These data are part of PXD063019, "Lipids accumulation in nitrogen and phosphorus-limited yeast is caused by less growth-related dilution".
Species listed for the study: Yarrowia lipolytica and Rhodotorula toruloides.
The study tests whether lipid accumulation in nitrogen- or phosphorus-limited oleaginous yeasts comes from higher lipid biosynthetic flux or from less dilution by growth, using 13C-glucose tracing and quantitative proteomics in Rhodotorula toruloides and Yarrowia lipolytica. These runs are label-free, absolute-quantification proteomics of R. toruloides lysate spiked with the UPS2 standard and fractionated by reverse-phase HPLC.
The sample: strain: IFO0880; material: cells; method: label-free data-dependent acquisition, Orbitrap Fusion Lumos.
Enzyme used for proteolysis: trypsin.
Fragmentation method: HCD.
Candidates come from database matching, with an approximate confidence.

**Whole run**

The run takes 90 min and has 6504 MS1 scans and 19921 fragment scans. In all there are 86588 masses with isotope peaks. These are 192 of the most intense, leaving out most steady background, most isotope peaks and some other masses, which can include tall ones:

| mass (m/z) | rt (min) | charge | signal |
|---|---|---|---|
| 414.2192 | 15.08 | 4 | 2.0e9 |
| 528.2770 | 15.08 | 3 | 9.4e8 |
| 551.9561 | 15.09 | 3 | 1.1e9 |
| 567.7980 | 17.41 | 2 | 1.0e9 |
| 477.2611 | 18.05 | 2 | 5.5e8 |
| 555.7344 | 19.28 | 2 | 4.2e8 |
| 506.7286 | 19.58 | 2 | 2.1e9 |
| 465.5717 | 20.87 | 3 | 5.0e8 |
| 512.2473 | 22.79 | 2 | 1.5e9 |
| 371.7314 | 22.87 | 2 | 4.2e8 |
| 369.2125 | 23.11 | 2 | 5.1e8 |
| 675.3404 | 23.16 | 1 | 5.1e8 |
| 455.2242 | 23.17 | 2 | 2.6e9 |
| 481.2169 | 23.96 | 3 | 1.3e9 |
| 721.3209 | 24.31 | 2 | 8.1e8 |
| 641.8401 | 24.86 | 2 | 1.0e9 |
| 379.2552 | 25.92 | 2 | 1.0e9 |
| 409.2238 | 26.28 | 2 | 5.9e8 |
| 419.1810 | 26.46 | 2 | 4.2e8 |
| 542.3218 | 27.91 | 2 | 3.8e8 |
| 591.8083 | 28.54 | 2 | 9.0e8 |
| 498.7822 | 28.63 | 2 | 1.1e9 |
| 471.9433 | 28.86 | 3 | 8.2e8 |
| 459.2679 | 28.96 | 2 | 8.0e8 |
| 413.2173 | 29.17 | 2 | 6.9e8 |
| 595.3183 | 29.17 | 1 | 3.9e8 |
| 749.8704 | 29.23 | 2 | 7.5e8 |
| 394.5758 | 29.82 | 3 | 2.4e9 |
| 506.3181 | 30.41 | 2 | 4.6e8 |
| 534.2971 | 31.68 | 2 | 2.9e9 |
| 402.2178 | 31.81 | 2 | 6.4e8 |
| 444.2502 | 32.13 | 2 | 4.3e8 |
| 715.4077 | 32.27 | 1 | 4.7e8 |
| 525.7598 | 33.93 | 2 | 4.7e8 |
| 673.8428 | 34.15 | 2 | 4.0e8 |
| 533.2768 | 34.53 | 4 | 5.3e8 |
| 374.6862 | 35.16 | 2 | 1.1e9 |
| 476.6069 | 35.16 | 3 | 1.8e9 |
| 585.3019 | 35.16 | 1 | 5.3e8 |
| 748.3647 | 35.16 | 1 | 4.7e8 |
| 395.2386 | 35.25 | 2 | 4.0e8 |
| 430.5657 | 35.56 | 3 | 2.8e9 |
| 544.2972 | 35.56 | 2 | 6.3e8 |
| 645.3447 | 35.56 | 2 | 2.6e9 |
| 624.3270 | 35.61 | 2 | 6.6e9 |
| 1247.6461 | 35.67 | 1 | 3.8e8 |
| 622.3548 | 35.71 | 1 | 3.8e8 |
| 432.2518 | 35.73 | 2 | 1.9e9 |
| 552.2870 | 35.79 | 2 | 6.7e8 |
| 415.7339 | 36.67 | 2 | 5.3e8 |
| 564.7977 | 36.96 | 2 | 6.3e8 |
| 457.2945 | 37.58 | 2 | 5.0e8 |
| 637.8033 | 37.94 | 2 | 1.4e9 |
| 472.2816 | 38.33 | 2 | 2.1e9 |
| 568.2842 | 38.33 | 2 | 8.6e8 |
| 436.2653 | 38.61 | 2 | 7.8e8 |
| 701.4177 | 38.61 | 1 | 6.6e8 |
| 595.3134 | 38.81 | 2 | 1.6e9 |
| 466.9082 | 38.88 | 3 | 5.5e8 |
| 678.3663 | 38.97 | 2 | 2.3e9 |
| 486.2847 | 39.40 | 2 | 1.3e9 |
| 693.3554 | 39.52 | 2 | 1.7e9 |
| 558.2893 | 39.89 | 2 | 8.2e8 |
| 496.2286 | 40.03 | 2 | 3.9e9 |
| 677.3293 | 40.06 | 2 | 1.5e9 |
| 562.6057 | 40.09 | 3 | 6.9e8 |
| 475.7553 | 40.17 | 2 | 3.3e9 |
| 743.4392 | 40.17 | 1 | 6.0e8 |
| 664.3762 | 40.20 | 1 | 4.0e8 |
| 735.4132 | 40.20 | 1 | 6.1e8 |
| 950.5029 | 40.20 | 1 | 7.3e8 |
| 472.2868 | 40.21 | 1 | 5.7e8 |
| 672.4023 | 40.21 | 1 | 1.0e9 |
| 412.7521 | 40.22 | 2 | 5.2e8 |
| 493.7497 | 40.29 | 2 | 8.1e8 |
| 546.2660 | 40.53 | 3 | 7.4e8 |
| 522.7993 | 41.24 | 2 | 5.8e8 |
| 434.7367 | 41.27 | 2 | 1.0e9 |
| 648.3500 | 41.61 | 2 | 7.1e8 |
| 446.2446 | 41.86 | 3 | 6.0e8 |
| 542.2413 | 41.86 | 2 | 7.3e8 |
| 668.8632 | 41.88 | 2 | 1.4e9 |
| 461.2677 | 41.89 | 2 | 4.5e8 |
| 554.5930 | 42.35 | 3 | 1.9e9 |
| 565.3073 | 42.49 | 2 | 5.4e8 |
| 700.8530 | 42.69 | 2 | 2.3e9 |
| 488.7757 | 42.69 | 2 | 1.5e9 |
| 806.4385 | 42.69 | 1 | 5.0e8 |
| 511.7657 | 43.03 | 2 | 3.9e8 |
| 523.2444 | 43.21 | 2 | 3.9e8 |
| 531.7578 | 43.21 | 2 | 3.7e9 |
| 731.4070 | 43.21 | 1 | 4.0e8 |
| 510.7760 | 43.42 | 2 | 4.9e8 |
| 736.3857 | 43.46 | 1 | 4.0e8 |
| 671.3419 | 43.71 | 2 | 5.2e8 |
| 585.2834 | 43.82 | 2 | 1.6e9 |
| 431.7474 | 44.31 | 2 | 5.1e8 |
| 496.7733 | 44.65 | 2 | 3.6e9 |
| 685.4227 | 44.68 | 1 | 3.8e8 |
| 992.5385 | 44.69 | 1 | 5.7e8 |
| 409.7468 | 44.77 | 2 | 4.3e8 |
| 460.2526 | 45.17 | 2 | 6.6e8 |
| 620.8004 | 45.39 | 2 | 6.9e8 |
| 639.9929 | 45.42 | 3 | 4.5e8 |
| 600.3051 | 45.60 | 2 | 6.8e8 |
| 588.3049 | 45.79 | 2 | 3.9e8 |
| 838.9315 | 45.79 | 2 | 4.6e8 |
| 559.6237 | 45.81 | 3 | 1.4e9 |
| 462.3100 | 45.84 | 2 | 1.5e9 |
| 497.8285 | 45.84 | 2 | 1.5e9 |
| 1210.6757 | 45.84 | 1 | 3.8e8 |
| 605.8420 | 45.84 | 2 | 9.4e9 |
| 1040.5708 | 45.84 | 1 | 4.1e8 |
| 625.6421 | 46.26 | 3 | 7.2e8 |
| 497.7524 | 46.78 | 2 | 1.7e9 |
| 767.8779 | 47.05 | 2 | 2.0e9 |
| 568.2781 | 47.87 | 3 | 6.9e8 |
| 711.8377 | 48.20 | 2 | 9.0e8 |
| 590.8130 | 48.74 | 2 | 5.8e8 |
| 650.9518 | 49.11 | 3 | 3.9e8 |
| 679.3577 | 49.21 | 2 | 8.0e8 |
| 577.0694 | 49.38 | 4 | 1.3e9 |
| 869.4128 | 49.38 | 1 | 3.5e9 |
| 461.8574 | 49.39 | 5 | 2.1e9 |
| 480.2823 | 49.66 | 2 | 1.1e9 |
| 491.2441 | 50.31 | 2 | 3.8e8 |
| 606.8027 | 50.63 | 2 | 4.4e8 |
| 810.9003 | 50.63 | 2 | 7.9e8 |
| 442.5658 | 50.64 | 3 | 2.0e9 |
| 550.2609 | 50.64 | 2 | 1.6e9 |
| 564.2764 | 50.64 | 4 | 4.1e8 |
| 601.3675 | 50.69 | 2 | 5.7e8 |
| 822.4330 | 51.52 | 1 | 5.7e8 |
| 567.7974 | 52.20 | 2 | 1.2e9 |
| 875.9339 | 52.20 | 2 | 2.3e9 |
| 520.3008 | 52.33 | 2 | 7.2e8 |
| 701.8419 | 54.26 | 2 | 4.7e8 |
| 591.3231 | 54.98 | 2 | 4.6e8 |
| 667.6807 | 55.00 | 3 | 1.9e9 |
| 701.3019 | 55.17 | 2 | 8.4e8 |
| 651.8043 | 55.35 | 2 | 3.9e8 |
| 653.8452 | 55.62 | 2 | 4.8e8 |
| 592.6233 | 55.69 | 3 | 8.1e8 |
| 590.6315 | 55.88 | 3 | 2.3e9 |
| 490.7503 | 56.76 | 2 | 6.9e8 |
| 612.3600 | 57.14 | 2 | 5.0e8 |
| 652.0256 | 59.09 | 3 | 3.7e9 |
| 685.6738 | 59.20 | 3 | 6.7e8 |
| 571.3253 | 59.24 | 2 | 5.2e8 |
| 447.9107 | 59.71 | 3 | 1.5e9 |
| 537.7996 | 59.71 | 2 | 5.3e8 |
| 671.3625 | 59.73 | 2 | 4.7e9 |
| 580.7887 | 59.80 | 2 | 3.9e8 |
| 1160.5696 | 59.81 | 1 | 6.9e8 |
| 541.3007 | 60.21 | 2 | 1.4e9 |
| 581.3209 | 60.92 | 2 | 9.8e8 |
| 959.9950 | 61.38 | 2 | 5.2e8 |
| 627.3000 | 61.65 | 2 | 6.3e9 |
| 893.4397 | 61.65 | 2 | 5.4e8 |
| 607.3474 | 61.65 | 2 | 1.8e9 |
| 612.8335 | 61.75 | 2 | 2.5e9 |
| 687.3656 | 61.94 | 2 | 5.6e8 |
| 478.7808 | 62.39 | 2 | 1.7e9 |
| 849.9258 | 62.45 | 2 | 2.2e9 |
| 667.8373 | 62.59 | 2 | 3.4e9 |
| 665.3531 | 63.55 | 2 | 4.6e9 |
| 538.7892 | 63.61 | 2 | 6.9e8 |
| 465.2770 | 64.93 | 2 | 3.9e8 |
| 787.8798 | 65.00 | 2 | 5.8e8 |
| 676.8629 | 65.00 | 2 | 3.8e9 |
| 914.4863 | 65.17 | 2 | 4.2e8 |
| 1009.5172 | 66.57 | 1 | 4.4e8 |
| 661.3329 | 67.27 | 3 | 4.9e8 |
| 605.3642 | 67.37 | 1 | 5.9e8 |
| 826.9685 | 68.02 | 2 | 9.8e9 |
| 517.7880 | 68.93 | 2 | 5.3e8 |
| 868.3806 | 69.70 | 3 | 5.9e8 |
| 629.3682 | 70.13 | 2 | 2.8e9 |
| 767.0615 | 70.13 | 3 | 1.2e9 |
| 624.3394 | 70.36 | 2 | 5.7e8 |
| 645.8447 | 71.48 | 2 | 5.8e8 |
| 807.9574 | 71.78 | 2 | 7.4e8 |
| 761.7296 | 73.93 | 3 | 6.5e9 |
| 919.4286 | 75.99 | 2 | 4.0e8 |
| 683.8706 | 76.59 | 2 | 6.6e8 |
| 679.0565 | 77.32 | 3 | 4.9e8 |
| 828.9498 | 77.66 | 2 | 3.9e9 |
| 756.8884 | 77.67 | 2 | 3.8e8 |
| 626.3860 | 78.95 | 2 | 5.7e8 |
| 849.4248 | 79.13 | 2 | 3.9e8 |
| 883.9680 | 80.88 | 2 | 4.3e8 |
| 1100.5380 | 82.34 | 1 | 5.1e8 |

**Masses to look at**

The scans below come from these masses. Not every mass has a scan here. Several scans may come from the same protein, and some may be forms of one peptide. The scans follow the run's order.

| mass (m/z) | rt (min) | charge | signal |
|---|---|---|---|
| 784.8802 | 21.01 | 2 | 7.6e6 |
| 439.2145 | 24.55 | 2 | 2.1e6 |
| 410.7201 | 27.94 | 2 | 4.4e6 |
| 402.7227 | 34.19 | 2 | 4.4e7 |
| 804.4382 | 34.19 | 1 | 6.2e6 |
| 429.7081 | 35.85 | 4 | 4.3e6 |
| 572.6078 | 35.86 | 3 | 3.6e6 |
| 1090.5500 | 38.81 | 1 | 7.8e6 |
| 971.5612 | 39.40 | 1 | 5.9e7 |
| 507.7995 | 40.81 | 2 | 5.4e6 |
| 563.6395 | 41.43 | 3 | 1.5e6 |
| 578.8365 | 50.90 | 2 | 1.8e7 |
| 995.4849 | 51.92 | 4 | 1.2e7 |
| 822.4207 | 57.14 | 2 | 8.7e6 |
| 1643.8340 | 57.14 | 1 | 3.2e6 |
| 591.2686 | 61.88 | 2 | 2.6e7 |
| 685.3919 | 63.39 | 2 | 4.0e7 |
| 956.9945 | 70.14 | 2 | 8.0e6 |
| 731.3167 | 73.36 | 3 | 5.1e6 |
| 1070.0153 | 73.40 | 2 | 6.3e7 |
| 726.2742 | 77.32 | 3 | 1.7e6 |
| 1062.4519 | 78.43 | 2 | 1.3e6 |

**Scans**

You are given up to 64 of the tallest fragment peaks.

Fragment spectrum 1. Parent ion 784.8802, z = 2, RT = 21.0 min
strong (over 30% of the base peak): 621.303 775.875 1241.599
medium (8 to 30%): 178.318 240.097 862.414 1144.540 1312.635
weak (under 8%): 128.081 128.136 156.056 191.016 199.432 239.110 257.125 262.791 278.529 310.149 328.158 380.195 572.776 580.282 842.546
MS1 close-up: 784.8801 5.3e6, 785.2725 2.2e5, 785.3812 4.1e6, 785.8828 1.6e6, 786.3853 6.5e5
Annotation:
| m/z | ion |
|---|---|
| 239.110 | b2-H2O |
| 240.097 | b2-NH3 |
| 257.125 | b2 |
| 310.149 | b3-H2O |
| 328.158 | b3 |
| 572.776 | y11^2+ |
| 580.282 | y5 |
| 621.303 | y12^2+ |
| 775.875 | p-H2O^2+ |
| 862.414 | y8 |
| 1144.540 | y11 |
| 1241.599 | y12 |
| 1312.635 | y13 |
Proposed sequence: QQAPPGQGPQGYGQR
How sure: 0.90
Protein: BY PROTMAP: gi|472587189|gb|EMS24688.1| plasma membrane SNARE protein [Rhodosporidium toruloides NP11] gi|647394624|emb|CDR35856.1| RHTO0S01e08702g1_1 [Rhodosporidium toruloides] (FGENESH: predicted gene_2.488, A0A0K3C999)

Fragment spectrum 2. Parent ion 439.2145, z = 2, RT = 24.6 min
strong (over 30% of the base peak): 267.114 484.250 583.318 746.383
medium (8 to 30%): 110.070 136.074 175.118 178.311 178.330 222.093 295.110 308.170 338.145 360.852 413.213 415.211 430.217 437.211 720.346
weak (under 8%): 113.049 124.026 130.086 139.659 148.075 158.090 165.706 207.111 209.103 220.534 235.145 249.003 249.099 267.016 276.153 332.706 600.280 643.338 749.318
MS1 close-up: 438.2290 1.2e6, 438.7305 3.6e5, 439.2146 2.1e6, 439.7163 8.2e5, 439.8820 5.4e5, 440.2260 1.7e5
Annotation:
| m/z | ion |
|---|---|
| 110.070 | imm H |
| 130.086 | y1-NH3 |
| 136.074 | imm Y |
| 209.103 | internal AH |
| 267.114 | a2 |
| 276.153 | y2 |
| 295.110 | b2 |
| 308.170 | internal VAH |
| 338.145 | internal AHE |
| 413.213 | y3 |
| 437.211 | internal VAHE |
| 484.250 | y4 |
| 583.318 | y5 |
| 746.383 | y6 |
Proposed sequence: MYVAHEK
How sure: 0.99
Protein: BY PROTMAP: gi|342319354|gb|EGU11303.1| Fatty acid synthase [Rhodotorula glutinis ATCC 204091] (FGENESH: predicted gene_1.266, A0A0K3C7H0)

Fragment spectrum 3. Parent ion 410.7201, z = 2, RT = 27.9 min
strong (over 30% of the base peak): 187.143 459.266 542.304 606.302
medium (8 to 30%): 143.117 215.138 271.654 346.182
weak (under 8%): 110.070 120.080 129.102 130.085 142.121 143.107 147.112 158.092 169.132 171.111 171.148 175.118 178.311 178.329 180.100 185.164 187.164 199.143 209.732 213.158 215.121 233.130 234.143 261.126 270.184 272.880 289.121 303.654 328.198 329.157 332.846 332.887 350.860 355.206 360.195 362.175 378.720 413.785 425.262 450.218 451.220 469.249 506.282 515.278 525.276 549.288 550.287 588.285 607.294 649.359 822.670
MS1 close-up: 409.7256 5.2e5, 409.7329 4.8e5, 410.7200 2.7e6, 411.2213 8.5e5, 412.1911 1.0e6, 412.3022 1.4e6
Annotation:
| m/z | ion |
|---|---|
| 143.117 | internal LG-CO |
| 158.092 | y1-NH3 |
| 171.111 | internal LG |
| 175.118 | y1 |
| 187.143 | a2 |
| 215.138 | b2 |
| 233.130 | internal IM[Oxidation]-CO |
| 261.126 | internal IM[Oxidation] |
| 271.654 | y5-CH4SO^2+ |
| 303.654 | y5^2+ |
| 328.198 | y6-CH4SO^2+ |
| 329.157 | y3-NH3 |
| 346.182 | y3 |
| 360.195 | y6^2+ |
| 362.175 | b3 |
| 378.720 | p-CH4SO^2+ |
| 459.266 | y4 |
| 542.304 | y5-CH4SO |
| 606.302 | y5 |
Proposed sequence: TIM[Oxidation]LGNR
How sure: 0.95
Protein: BY PROTMAP: gi|342319354|gb|EGU11303.1| Fatty acid synthase [Rhodotorula glutinis ATCC 204091] (FGENESH: predicted gene_1.266, A0A0K3C7H0)

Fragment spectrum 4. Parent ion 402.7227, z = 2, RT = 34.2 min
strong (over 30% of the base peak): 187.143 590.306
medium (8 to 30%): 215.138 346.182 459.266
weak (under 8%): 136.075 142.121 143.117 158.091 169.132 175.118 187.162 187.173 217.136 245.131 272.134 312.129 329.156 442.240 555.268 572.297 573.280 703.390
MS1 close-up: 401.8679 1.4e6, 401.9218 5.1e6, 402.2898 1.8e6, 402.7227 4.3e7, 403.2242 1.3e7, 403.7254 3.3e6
Compared with scan 3, this peptide measures about 15.99 Da lighter. The peaks in common include scan 3's b2 and y1. Moved by the same mass: scan 3's b3 to 346.182, y5 to 590.306.
Annotation:
| m/z | ion |
|---|---|
| 158.091 | y1-NH3 |
| 175.118 | y1 |
| 187.143 | a2 |
| 215.138 | b2 |
| 217.136 | internal IM-CO |
| 245.131 | internal IM |
| 272.134 | y2-NH3 |
| 329.156 | y3-NH3 |
| 346.182 | b3 |
| 442.240 | y4-NH3 |
| 459.266 | b4 |
| 573.280 | y5-NH3 |
| 590.306 | y5 |
| 703.390 | y6 |
Proposed sequence: TIMLGNR
How sure: 0.99
Protein: BY PROTMAP: gi|342319354|gb|EGU11303.1| Fatty acid synthase [Rhodotorula glutinis ATCC 204091] (FGENESH: predicted gene_1.266, A0A0K3C7H0)

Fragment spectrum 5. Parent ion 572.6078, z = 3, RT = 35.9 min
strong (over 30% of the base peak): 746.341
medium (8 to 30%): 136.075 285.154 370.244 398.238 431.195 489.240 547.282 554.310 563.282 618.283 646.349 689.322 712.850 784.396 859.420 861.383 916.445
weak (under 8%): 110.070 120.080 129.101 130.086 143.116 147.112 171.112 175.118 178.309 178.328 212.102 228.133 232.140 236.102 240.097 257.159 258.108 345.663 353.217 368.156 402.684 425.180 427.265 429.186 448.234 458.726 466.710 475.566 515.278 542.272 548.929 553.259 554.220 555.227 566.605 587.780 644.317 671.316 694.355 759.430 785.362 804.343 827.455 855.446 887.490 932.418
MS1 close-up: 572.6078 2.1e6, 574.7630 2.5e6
Annotation:
| m/z | ion |
|---|---|
| 110.070 | imm H |
| 129.101 | y1-H2O |
| 130.086 | y1-NH3 |
| 136.075 | imm Y |
| 147.112 | y1 |
| 345.663 | y5^2+ |
| 402.684 | y7^2+ |
| 429.186 | b4 |
| 431.195 | y8^2+ |
| 466.710 | y9^2+ |
| 475.566 | y13^3+ |
| 542.272 | b5 |
| 548.929 | y15^3+ |
| 553.259 | y4 |
| 566.605 | p-H2O^3+ |
| 587.780 | y11^2+ |
| 644.317 | y12^2+ |
| 671.316 | b6 |
| 712.850 | y13^2+ |
| 784.396 | b7 |
| 785.362 | b15^2+ |
| 855.446 | b8 |
| 861.383 | y8 |
| 932.418 | y9 |
Proposed sequence: AGYHIELAGGGHYNEK
How sure: 0.99
Protein: BY PROTMAP: gi|342319354|gb|EGU11303.1| Fatty acid synthase [Rhodotorula glutinis ATCC 204091] (FGENESH: predicted gene_1.266, A0A0K3C7H0)
Probable second peptide in the scan: EQQIVDVSAR, charge 2, m/z 572.80; its peaks: y1 175.118, b2 258.108, y5 547.282, y6 646.349, y7 759.430, y8 887.490

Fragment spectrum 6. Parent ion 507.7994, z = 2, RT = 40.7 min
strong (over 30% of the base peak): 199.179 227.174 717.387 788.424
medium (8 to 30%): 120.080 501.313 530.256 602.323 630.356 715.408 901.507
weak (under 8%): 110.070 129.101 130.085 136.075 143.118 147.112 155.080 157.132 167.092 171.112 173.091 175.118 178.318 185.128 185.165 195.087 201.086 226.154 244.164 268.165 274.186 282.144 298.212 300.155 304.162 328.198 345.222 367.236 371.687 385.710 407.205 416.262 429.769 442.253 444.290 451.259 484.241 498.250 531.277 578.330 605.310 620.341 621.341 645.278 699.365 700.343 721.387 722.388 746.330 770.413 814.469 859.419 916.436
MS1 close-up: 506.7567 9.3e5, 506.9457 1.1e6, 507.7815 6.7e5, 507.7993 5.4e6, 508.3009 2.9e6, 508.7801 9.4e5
Annotation:
| m/z | ion |
|---|---|
| 143.118 | internal VA-CO |
| 157.132 | internal LA-CO |
| 171.112 | internal VA |
| 175.118 | y1 |
| 185.128 | internal LA |
| 199.179 | a2 |
| 227.174 | b2 |
| 274.186 | y2 |
| 298.212 | b3 |
| 328.198 | y3-NH3 |
| 345.222 | y3 |
| 367.236 | b4-H2O |
| 385.710 | y8-H2O^2+ |
| 442.253 | y9-H2O^2+ |
| 444.290 | y4 |
| 451.259 | y9^2+ |
| 501.313 | y5 |
| 630.356 | y6 |
| 717.387 | y7 |
| 770.413 | y8-H2O |
| 788.424 | y8 |
| 901.507 | y9 |
Proposed sequence: LLASEGVAVR
How sure: 0.99
Protein: J domain-containing protein (AAT19DRAFT_15526, A0A2T0A7I9)

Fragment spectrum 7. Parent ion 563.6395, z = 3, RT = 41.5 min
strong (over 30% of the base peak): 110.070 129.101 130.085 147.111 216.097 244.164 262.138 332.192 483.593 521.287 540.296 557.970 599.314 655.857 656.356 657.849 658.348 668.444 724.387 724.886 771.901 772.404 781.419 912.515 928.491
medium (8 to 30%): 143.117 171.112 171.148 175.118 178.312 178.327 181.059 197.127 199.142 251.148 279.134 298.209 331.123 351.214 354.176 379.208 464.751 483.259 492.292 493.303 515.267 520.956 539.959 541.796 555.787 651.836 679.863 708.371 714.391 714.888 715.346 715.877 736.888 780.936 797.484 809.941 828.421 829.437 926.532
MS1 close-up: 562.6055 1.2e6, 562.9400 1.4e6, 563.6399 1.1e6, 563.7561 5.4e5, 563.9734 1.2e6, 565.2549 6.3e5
Annotation: no assignments
Proposed sequence: no reliable match

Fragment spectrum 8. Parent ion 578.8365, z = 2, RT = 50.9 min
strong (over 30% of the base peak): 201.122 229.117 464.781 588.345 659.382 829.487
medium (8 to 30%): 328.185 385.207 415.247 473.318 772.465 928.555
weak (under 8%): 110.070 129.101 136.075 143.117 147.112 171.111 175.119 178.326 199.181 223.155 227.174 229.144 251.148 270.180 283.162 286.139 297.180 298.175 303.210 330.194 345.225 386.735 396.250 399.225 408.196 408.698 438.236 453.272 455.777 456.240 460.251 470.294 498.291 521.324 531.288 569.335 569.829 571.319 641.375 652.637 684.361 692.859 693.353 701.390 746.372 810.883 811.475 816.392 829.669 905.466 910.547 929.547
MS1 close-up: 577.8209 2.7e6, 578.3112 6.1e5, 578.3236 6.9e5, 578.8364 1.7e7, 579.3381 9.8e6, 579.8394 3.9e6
Annotation:
| m/z | ion |
|---|---|
| 129.101 | y1-H2O |
| 143.117 | internal GL-CO |
| 147.112 | y1 |
| 171.111 | internal GL |
| 201.122 | a2 |
| 229.117 | b2 |
| 270.180 | internal LVG |
| 286.139 | internal DGL |
| 303.210 | y2 |
| 328.185 | b3 |
| 330.194 | y6^2+ |
| 385.207 | b4 |
| 386.735 | y7^2+ |
| 415.247 | y8^2+ |
| 455.777 | y9-H2O^2+ |
| 464.781 | y9^2+ |
| 470.294 | a5 |
| 473.318 | y4 |
| 498.291 | b5 |
| 521.324 | y10^2+ |
| 569.829 | p-H2O^2+ |
| 571.319 | y5-NH3 |
| 588.345 | y5 |
| 641.375 | y6-H2O |
| 659.382 | y6 |
| 772.465 | y7 |
| 811.475 | y8-H2O |
| 829.487 | y8 |
| 910.547 | y9-H2O |
| 928.555 | y9 |
Proposed sequence: DLVGLADGLRK
How sure: 0.99
Protein: BY PROTMAP: gi|342319354|gb|EGU11303.1| Fatty acid synthase [Rhodotorula glutinis ATCC 204091] (FGENESH: predicted gene_1.266, A0A0K3C7H0)

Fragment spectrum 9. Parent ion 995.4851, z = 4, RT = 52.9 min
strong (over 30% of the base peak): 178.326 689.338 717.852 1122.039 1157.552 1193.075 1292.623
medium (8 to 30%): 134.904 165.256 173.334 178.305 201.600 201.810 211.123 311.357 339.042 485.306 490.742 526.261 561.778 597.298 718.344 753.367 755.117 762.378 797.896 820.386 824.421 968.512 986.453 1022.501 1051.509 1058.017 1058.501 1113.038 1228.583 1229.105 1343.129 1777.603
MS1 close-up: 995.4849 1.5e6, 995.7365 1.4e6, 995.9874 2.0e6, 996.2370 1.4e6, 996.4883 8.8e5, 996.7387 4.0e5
Annotation: no assignments
Proposed sequence: unassigned

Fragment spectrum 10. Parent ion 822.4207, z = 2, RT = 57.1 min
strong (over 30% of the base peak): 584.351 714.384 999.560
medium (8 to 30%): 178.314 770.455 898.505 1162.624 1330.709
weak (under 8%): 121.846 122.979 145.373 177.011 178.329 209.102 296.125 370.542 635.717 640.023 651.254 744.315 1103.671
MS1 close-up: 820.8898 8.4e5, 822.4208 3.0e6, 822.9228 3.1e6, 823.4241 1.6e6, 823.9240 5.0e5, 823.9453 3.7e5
Annotation:
| m/z | ion |
|---|---|
| 296.125 | b3-H2O |
| 584.351 | y6 |
| 714.384 | y14^2+ |
| 770.455 | y8 |
| 898.505 | y9 |
| 999.560 | y10 |
| 1162.624 | y11 |
| 1330.709 | y13 |
Proposed sequence: [Acetyl]-SSPPAYTQSVPAAGLR
How sure: 0.90
Protein: Uncharacterized protein (FGENESH: predicted gene_4.44, A0A0K3CCV3)

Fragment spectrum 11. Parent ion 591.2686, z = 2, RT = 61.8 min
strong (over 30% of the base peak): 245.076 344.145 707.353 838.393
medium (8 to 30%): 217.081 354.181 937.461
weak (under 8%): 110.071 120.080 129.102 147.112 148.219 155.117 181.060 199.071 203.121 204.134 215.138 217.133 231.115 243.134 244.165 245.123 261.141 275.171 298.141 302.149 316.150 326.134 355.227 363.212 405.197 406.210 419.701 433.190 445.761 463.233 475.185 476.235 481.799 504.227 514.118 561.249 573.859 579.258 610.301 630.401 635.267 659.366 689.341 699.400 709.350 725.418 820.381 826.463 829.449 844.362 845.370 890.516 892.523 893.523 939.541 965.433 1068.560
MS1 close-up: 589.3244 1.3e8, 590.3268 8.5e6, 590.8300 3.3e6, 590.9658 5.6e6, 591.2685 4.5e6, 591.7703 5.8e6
Annotation:
| m/z | ion |
|---|---|
| 120.080 | imm F |
| 129.102 | y1-H2O |
| 147.112 | y1 |
| 203.121 | internal VM-CO |
| 204.134 | y2 |
| 217.081 | a2 |
| 231.115 | internal VM |
| 245.076 | b2 |
| 275.171 | y3 |
| 302.149 | internal PFG |
| 316.150 | a3 |
| 326.134 | b3-H2O |
| 344.145 | b3 |
| 354.181 | y7^2+ |
| 406.210 | y4 |
| 419.701 | y8^2+ |
| 433.190 | internal MPFG |
| 463.233 | y5 |
| 475.185 | b4 |
| 504.227 | internal PFGMA |
| 561.249 | internal PFGMAG |
| 610.301 | y6 |
| 707.353 | y7 |
| 838.393 | y8 |
| 937.461 | y9 |
Proposed sequence: DEVMPFGMAGK
How sure: 0.99
Protein: Organic solute transporter Ostalpha-domain containing protein (FGENESH: predicted gene_8.173, A0A0K3CIJ0)

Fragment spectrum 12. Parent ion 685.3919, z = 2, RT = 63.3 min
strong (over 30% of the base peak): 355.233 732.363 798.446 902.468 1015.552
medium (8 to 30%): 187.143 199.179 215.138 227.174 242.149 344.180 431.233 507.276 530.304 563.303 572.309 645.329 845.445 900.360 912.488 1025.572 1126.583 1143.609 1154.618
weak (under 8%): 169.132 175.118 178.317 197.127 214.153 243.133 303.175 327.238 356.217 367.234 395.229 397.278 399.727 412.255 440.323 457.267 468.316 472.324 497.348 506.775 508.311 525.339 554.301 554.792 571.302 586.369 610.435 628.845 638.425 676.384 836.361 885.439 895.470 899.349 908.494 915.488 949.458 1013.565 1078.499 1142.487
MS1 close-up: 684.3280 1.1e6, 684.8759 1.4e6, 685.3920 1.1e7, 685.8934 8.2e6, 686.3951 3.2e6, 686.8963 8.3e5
Annotation:
| m/z | ion |
|---|---|
| 175.118 | y1 |
| 199.179 | a2 |
| 214.153 | internal LQ-CO |
| 227.174 | b2 |
| 242.149 | internal LQ |
| 303.175 | y2 |
| 327.238 | a3 |
| 355.233 | b3 |
| 412.255 | internal LQLG |
| 431.233 | y3 |
| 440.323 | a4 |
| 468.316 | b4 |
| 508.311 | b5-NH3 |
| 525.339 | b5 |
| 530.304 | y4 |
| 563.303 | y10-H2O^2+ |
| 572.309 | y10^2+ |
| 628.845 | y11^2+ |
| 638.425 | b6 |
| 645.329 | y5 |
| 676.384 | p-H2O^2+ |
| 732.363 | y6 |
| 845.445 | y7 |
| 885.439 | y8-NH3 |
| 902.468 | y8 |
| 1015.552 | y9 |
| 1126.583 | y10-NH3 |
| 1143.609 | y10 |
Proposed sequence: LLQLGLSDVQQR
How sure: 0.99
Protein: MIF4G/MA4 domain-containing protein (FGENESH: predicted gene_1.313, A0A0K3C716)

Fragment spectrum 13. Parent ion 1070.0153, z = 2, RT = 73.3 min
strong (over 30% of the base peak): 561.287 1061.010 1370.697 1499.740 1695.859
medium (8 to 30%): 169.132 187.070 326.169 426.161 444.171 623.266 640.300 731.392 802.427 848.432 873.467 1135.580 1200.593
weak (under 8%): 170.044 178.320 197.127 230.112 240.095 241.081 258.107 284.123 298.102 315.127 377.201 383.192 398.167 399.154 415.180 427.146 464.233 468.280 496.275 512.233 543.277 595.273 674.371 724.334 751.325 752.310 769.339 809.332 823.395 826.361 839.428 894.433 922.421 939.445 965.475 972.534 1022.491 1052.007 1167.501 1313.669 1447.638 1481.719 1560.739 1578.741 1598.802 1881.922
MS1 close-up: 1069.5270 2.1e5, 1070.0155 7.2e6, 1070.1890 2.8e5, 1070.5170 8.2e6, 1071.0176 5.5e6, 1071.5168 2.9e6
Annotation:
| m/z | ion |
|---|---|
| 169.132 | internal PV-CO |
| 187.070 | internal EG |
| 197.127 | internal PV |
| 230.112 | a2 |
| 240.095 | b2-H2O |
| 241.081 | b2-NH3 |
| 258.107 | b2 |
| 284.123 | internal GEP |
| 298.102 | b3-NH3 |
| 315.127 | b3 |
| 326.169 | internal EPV |
| 377.201 | y3 |
| 383.192 | internal GEPV |
| 415.180 | internal PSTE |
| 426.161 | b4-H2O |
| 427.146 | b4-NH3 |
| 444.171 | b4 |
| 464.233 | y4 |
| 496.275 | internal PVEGL |
| 543.277 | y5-H2O |
| 561.287 | y5 |
| 623.266 | b6-NH3 |
| 640.300 | b6 |
| 674.371 | y6 |
| 724.334 | internal PVEGLC[Nethylmaleimide] |
| 731.392 | y7 |
| 751.325 | b7-H2O |
| 752.310 | b7-NH3 |
| 769.339 | b7 |
| 802.427 | y8 |
| 809.332 | b8-NH3 |
| 826.361 | b8 |
| 839.428 | y16-H2O^2+ |
| 848.432 | y16^2+ |
| 873.467 | y9 |
| 922.421 | b9-NH3 |
| 939.445 | b9 |
| 972.534 | y10 |
| 1061.010 | p-H2O^2+ |
| 1167.501 | b10 |
| 1200.593 | y11 |
| 1313.669 | y12 |
| 1370.697 | y13 |
| 1447.638 | b14-H2O |
| 1481.719 | y14-H2O |
| 1499.740 | y14 |
| 1560.739 | b15-H2O |
| 1578.741 | b15 |
| 1598.802 | y15 |
| 1695.859 | y16 |
| 1881.922 | y18 |
Proposed sequence: QEGEPVEGLC[Nethylmaleimide]VAAGIPSTEK
How sure: 0.99
Protein: BY PROTMAP: gi|342319354|gb|EGU11303.1| Fatty acid synthase [Rhodotorula glutinis ATCC 204091] (FGENESH: predicted gene_1.266, A0A0K3C7H0)

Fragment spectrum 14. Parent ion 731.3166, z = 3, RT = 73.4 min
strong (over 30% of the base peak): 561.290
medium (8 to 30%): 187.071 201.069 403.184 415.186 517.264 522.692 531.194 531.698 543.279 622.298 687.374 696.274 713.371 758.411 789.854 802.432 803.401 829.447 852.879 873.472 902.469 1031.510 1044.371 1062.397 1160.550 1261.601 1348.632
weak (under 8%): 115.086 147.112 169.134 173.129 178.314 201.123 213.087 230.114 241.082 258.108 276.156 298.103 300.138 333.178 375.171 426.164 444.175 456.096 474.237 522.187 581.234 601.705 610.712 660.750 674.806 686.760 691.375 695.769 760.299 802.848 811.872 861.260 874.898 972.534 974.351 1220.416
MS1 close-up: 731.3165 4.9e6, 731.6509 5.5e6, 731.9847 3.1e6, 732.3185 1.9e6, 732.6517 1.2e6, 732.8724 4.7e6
Annotation:
| m/z | ion |
|---|---|
| 147.112 | y1 |
| 230.114 | a2 |
| 241.082 | b2-NH3 |
| 258.108 | b2 |
| 276.156 | y2 |
| 298.103 | b3-NH3 |
| 415.186 | internal PSTE |
| 426.164 | b4-H2O |
| 444.175 | b4 |
| 543.279 | y5-H2O |
| 561.290 | y5 |
| 802.432 | y8 |
| 861.260 | b8-H2O |
| 873.472 | y9 |
| 874.898 | y16^2+ |
| 972.534 | y10 |
| 974.351 | b9-H2O |
| 1220.416 | b10 |
Proposed sequence: QEGEPVEGLC[Nethylmaleimide]VAAGIPSTEK plus an iron(III) ion in place of three protons (+52.911 Da), site not determined
How sure: 0.40
Protein: BY PROTMAP: gi|342319354|gb|EGU11303.1| Fatty acid synthase [Rhodotorula glutinis ATCC 204091] (FGENESH: predicted gene_1.266, A0A0K3C7H0), if the peptide is right

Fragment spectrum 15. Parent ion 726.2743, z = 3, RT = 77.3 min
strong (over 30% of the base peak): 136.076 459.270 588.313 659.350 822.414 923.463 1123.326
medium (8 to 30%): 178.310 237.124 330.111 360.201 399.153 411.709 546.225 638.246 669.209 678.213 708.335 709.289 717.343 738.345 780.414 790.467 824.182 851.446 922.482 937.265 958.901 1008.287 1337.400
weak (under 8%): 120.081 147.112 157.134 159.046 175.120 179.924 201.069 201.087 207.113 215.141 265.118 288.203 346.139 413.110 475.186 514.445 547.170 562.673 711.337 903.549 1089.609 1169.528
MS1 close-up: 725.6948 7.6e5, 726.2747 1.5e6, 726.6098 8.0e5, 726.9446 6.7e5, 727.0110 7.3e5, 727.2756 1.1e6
Annotation:
| m/z | ion |
|---|---|
| 136.076 | imm Y |
| 175.120 | y1 |
| 201.087 | internal AE |
| 237.124 | internal TY-CO |
| 265.118 | internal TY |
| 360.201 | y3 |
| 411.709 | y7^2+ |
| 459.270 | y4 |
| 588.313 | y5 |
| 659.350 | y6 |
| 822.414 | y7 |
| 824.182 | b7 |
| 923.463 | y8 |
| 937.265 | b8 |
| 1123.326 | b10 |
| 1169.528 | y10 |
| 1337.400 | b12-H2O |
Proposed sequence: ADGSPC[Nethylmaleimide]DLADMTYAEVNAR with an iron(III) ion in place of three protons (+52.911 Da); the site is not settled
How sure: 0.90
Protein: BY PROTMAP: gi|342319354|gb|EGU11303.1| Fatty acid synthase [Rhodotorula glutinis ATCC 204091] (FGENESH: predicted gene_1.266, A0A0K3C7H0)

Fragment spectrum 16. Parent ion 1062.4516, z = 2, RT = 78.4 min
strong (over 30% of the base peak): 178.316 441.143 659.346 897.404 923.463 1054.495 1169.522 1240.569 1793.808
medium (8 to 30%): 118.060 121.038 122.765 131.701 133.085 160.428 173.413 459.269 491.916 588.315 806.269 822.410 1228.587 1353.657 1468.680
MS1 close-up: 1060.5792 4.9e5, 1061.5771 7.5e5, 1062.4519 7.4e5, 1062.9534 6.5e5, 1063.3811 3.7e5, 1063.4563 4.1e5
Against scan 15, this peptide measures about 52.91 Da lighter. Recurring here: scan 15's y4, y5, y6, y7, y8 and y10.
Annotation:
| m/z | ion |
|---|---|
| 441.143 | internal PC[Nethylmaleimide]D |
| 459.269 | y4 |
| 588.315 | y5 |
| 659.346 | y6 |
| 822.410 | y7 |
| 897.404 | y15^2+ |
| 923.463 | y8 |
| 1054.495 | y9 |
| 1169.522 | y10 |
| 1240.569 | y11 |
| 1353.657 | y12 |
| 1468.680 | y13 |
| 1793.808 | y15 |
Proposed sequence: ADGSPC[Nethylmaleimide]DLADMTYAEVNAR
How sure: 0.99
Protein: BY PROTMAP: gi|342319354|gb|EGU11303.1| Fatty acid synthase [Rhodotorula glutinis ATCC 204091] (FGENESH: predicted gene_1.266, A0A0K3C7H0)

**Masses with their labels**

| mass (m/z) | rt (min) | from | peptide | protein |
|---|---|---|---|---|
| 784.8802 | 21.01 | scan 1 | QQAPPGQGPQGYGQR | BY PROTMAP: gi|472587189|gb|EMS24688.1| plasma membrane SNARE protein [Rhodosporidium toruloides NP11] gi|647394624|emb|CDR35856.1| RHTO0S01e08702g1_1 [Rhodosporidium toruloides] (A0A0K3C999) |
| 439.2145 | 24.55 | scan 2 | MYVAHEK | BY PROTMAP: gi|342319354|gb|EGU11303.1| Fatty acid synthase [Rhodotorula glutinis ATCC 204091] (A0A0K3C7H0) |
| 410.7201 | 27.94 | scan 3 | TIM[Oxidation]LGNR | BY PROTMAP: gi|342319354|gb|EGU11303.1| Fatty acid synthase [Rhodotorula glutinis ATCC 204091] (A0A0K3C7H0) |
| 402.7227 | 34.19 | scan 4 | TIMLGNR | BY PROTMAP: gi|342319354|gb|EGU11303.1| Fatty acid synthase [Rhodotorula glutinis ATCC 204091] (A0A0K3C7H0) |
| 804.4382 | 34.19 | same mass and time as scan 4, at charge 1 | TIMLGNR | BY PROTMAP: gi|342319354|gb|EGU11303.1| Fatty acid synthase [Rhodotorula glutinis ATCC 204091] (A0A0K3C7H0) |
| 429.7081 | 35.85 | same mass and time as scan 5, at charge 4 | AGYHIELAGGGHYNEK | BY PROTMAP: gi|342319354|gb|EGU11303.1| Fatty acid synthase [Rhodotorula glutinis ATCC 204091] (A0A0K3C7H0) |
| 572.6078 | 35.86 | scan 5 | AGYHIELAGGGHYNEK | BY PROTMAP: gi|342319354|gb|EGU11303.1| Fatty acid synthase [Rhodotorula glutinis ATCC 204091] (A0A0K3C7H0) |
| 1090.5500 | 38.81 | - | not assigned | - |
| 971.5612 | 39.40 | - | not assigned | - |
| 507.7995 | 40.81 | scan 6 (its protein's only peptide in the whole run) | LLASEGVAVR | J domain-containing protein (A0A2T0A7I9) (rests on one peptide) |
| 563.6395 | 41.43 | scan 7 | not assigned | - |
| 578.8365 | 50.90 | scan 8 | DLVGLADGLRK | BY PROTMAP: gi|342319354|gb|EGU11303.1| Fatty acid synthase [Rhodotorula glutinis ATCC 204091] (A0A0K3C7H0) |
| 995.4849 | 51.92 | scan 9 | not assigned | - |
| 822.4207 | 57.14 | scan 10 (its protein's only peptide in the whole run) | [Acetyl]-SSPPAYTQSVPAAGLR | Uncharacterized protein (A0A0K3CCV3) (rests on one peptide) |
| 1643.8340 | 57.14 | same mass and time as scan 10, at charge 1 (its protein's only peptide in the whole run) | [Acetyl]-SSPPAYTQSVPAAGLR | Uncharacterized protein (A0A0K3CCV3) (rests on one peptide) |
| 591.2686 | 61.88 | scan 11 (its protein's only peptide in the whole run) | DEVMPFGMAGK | Organic solute transporter Ostalpha-domain containing protein (A0A0K3CIJ0) (rests on one peptide) |
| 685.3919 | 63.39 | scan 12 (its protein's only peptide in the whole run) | LLQLGLSDVQQR | MIF4G/MA4 domain-containing protein (A0A0K3C716) (rests on one peptide) |
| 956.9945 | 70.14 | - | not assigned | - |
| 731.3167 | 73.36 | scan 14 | QEGEPVEGLC[Nethylmaleimide]VAAGIPSTEK, carrying an iron(III) ion in place of three protons (+52.911 Da) at an undetermined site (only a guess) | BY PROTMAP: gi|342319354|gb|EGU11303.1| Fatty acid synthase [Rhodotorula glutinis ATCC 204091] (A0A0K3C7H0), if the peptide is right |
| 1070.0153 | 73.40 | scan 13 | QEGEPVEGLC[Nethylmaleimide]VAAGIPSTEK | BY PROTMAP: gi|342319354|gb|EGU11303.1| Fatty acid synthase [Rhodotorula glutinis ATCC 204091] (A0A0K3C7H0) |
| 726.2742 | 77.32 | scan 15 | ADGSPC[Nethylmaleimide]DLADMTYAEVNAR, carrying an iron(III) ion in place of three protons (+52.911 Da) at an undetermined site | BY PROTMAP: gi|342319354|gb|EGU11303.1| Fatty acid synthase [Rhodotorula glutinis ATCC 204091] (A0A0K3C7H0) |
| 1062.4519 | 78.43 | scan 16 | ADGSPC[Nethylmaleimide]DLADMTYAEVNAR | BY PROTMAP: gi|342319354|gb|EGU11303.1| Fatty acid synthase [Rhodotorula glutinis ATCC 204091] (A0A0K3C7H0) |

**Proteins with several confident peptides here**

- Scans 2, 3, 4, 5, 8, 13, 15 and 16: 6 peptides of BY PROTMAP: gi|342319354|gb|EGU11303.1| Fatty acid synthase [Rhodotorula glutinis ATCC 204091] (FGENESH: predicted gene_1.266, A0A0K3C7H0). These scans cover residues 467-477, 614-620, 693-708, 752-771, 993-1011 and 1016-1022 of its 1302 residues. Scan 14 may belong here too.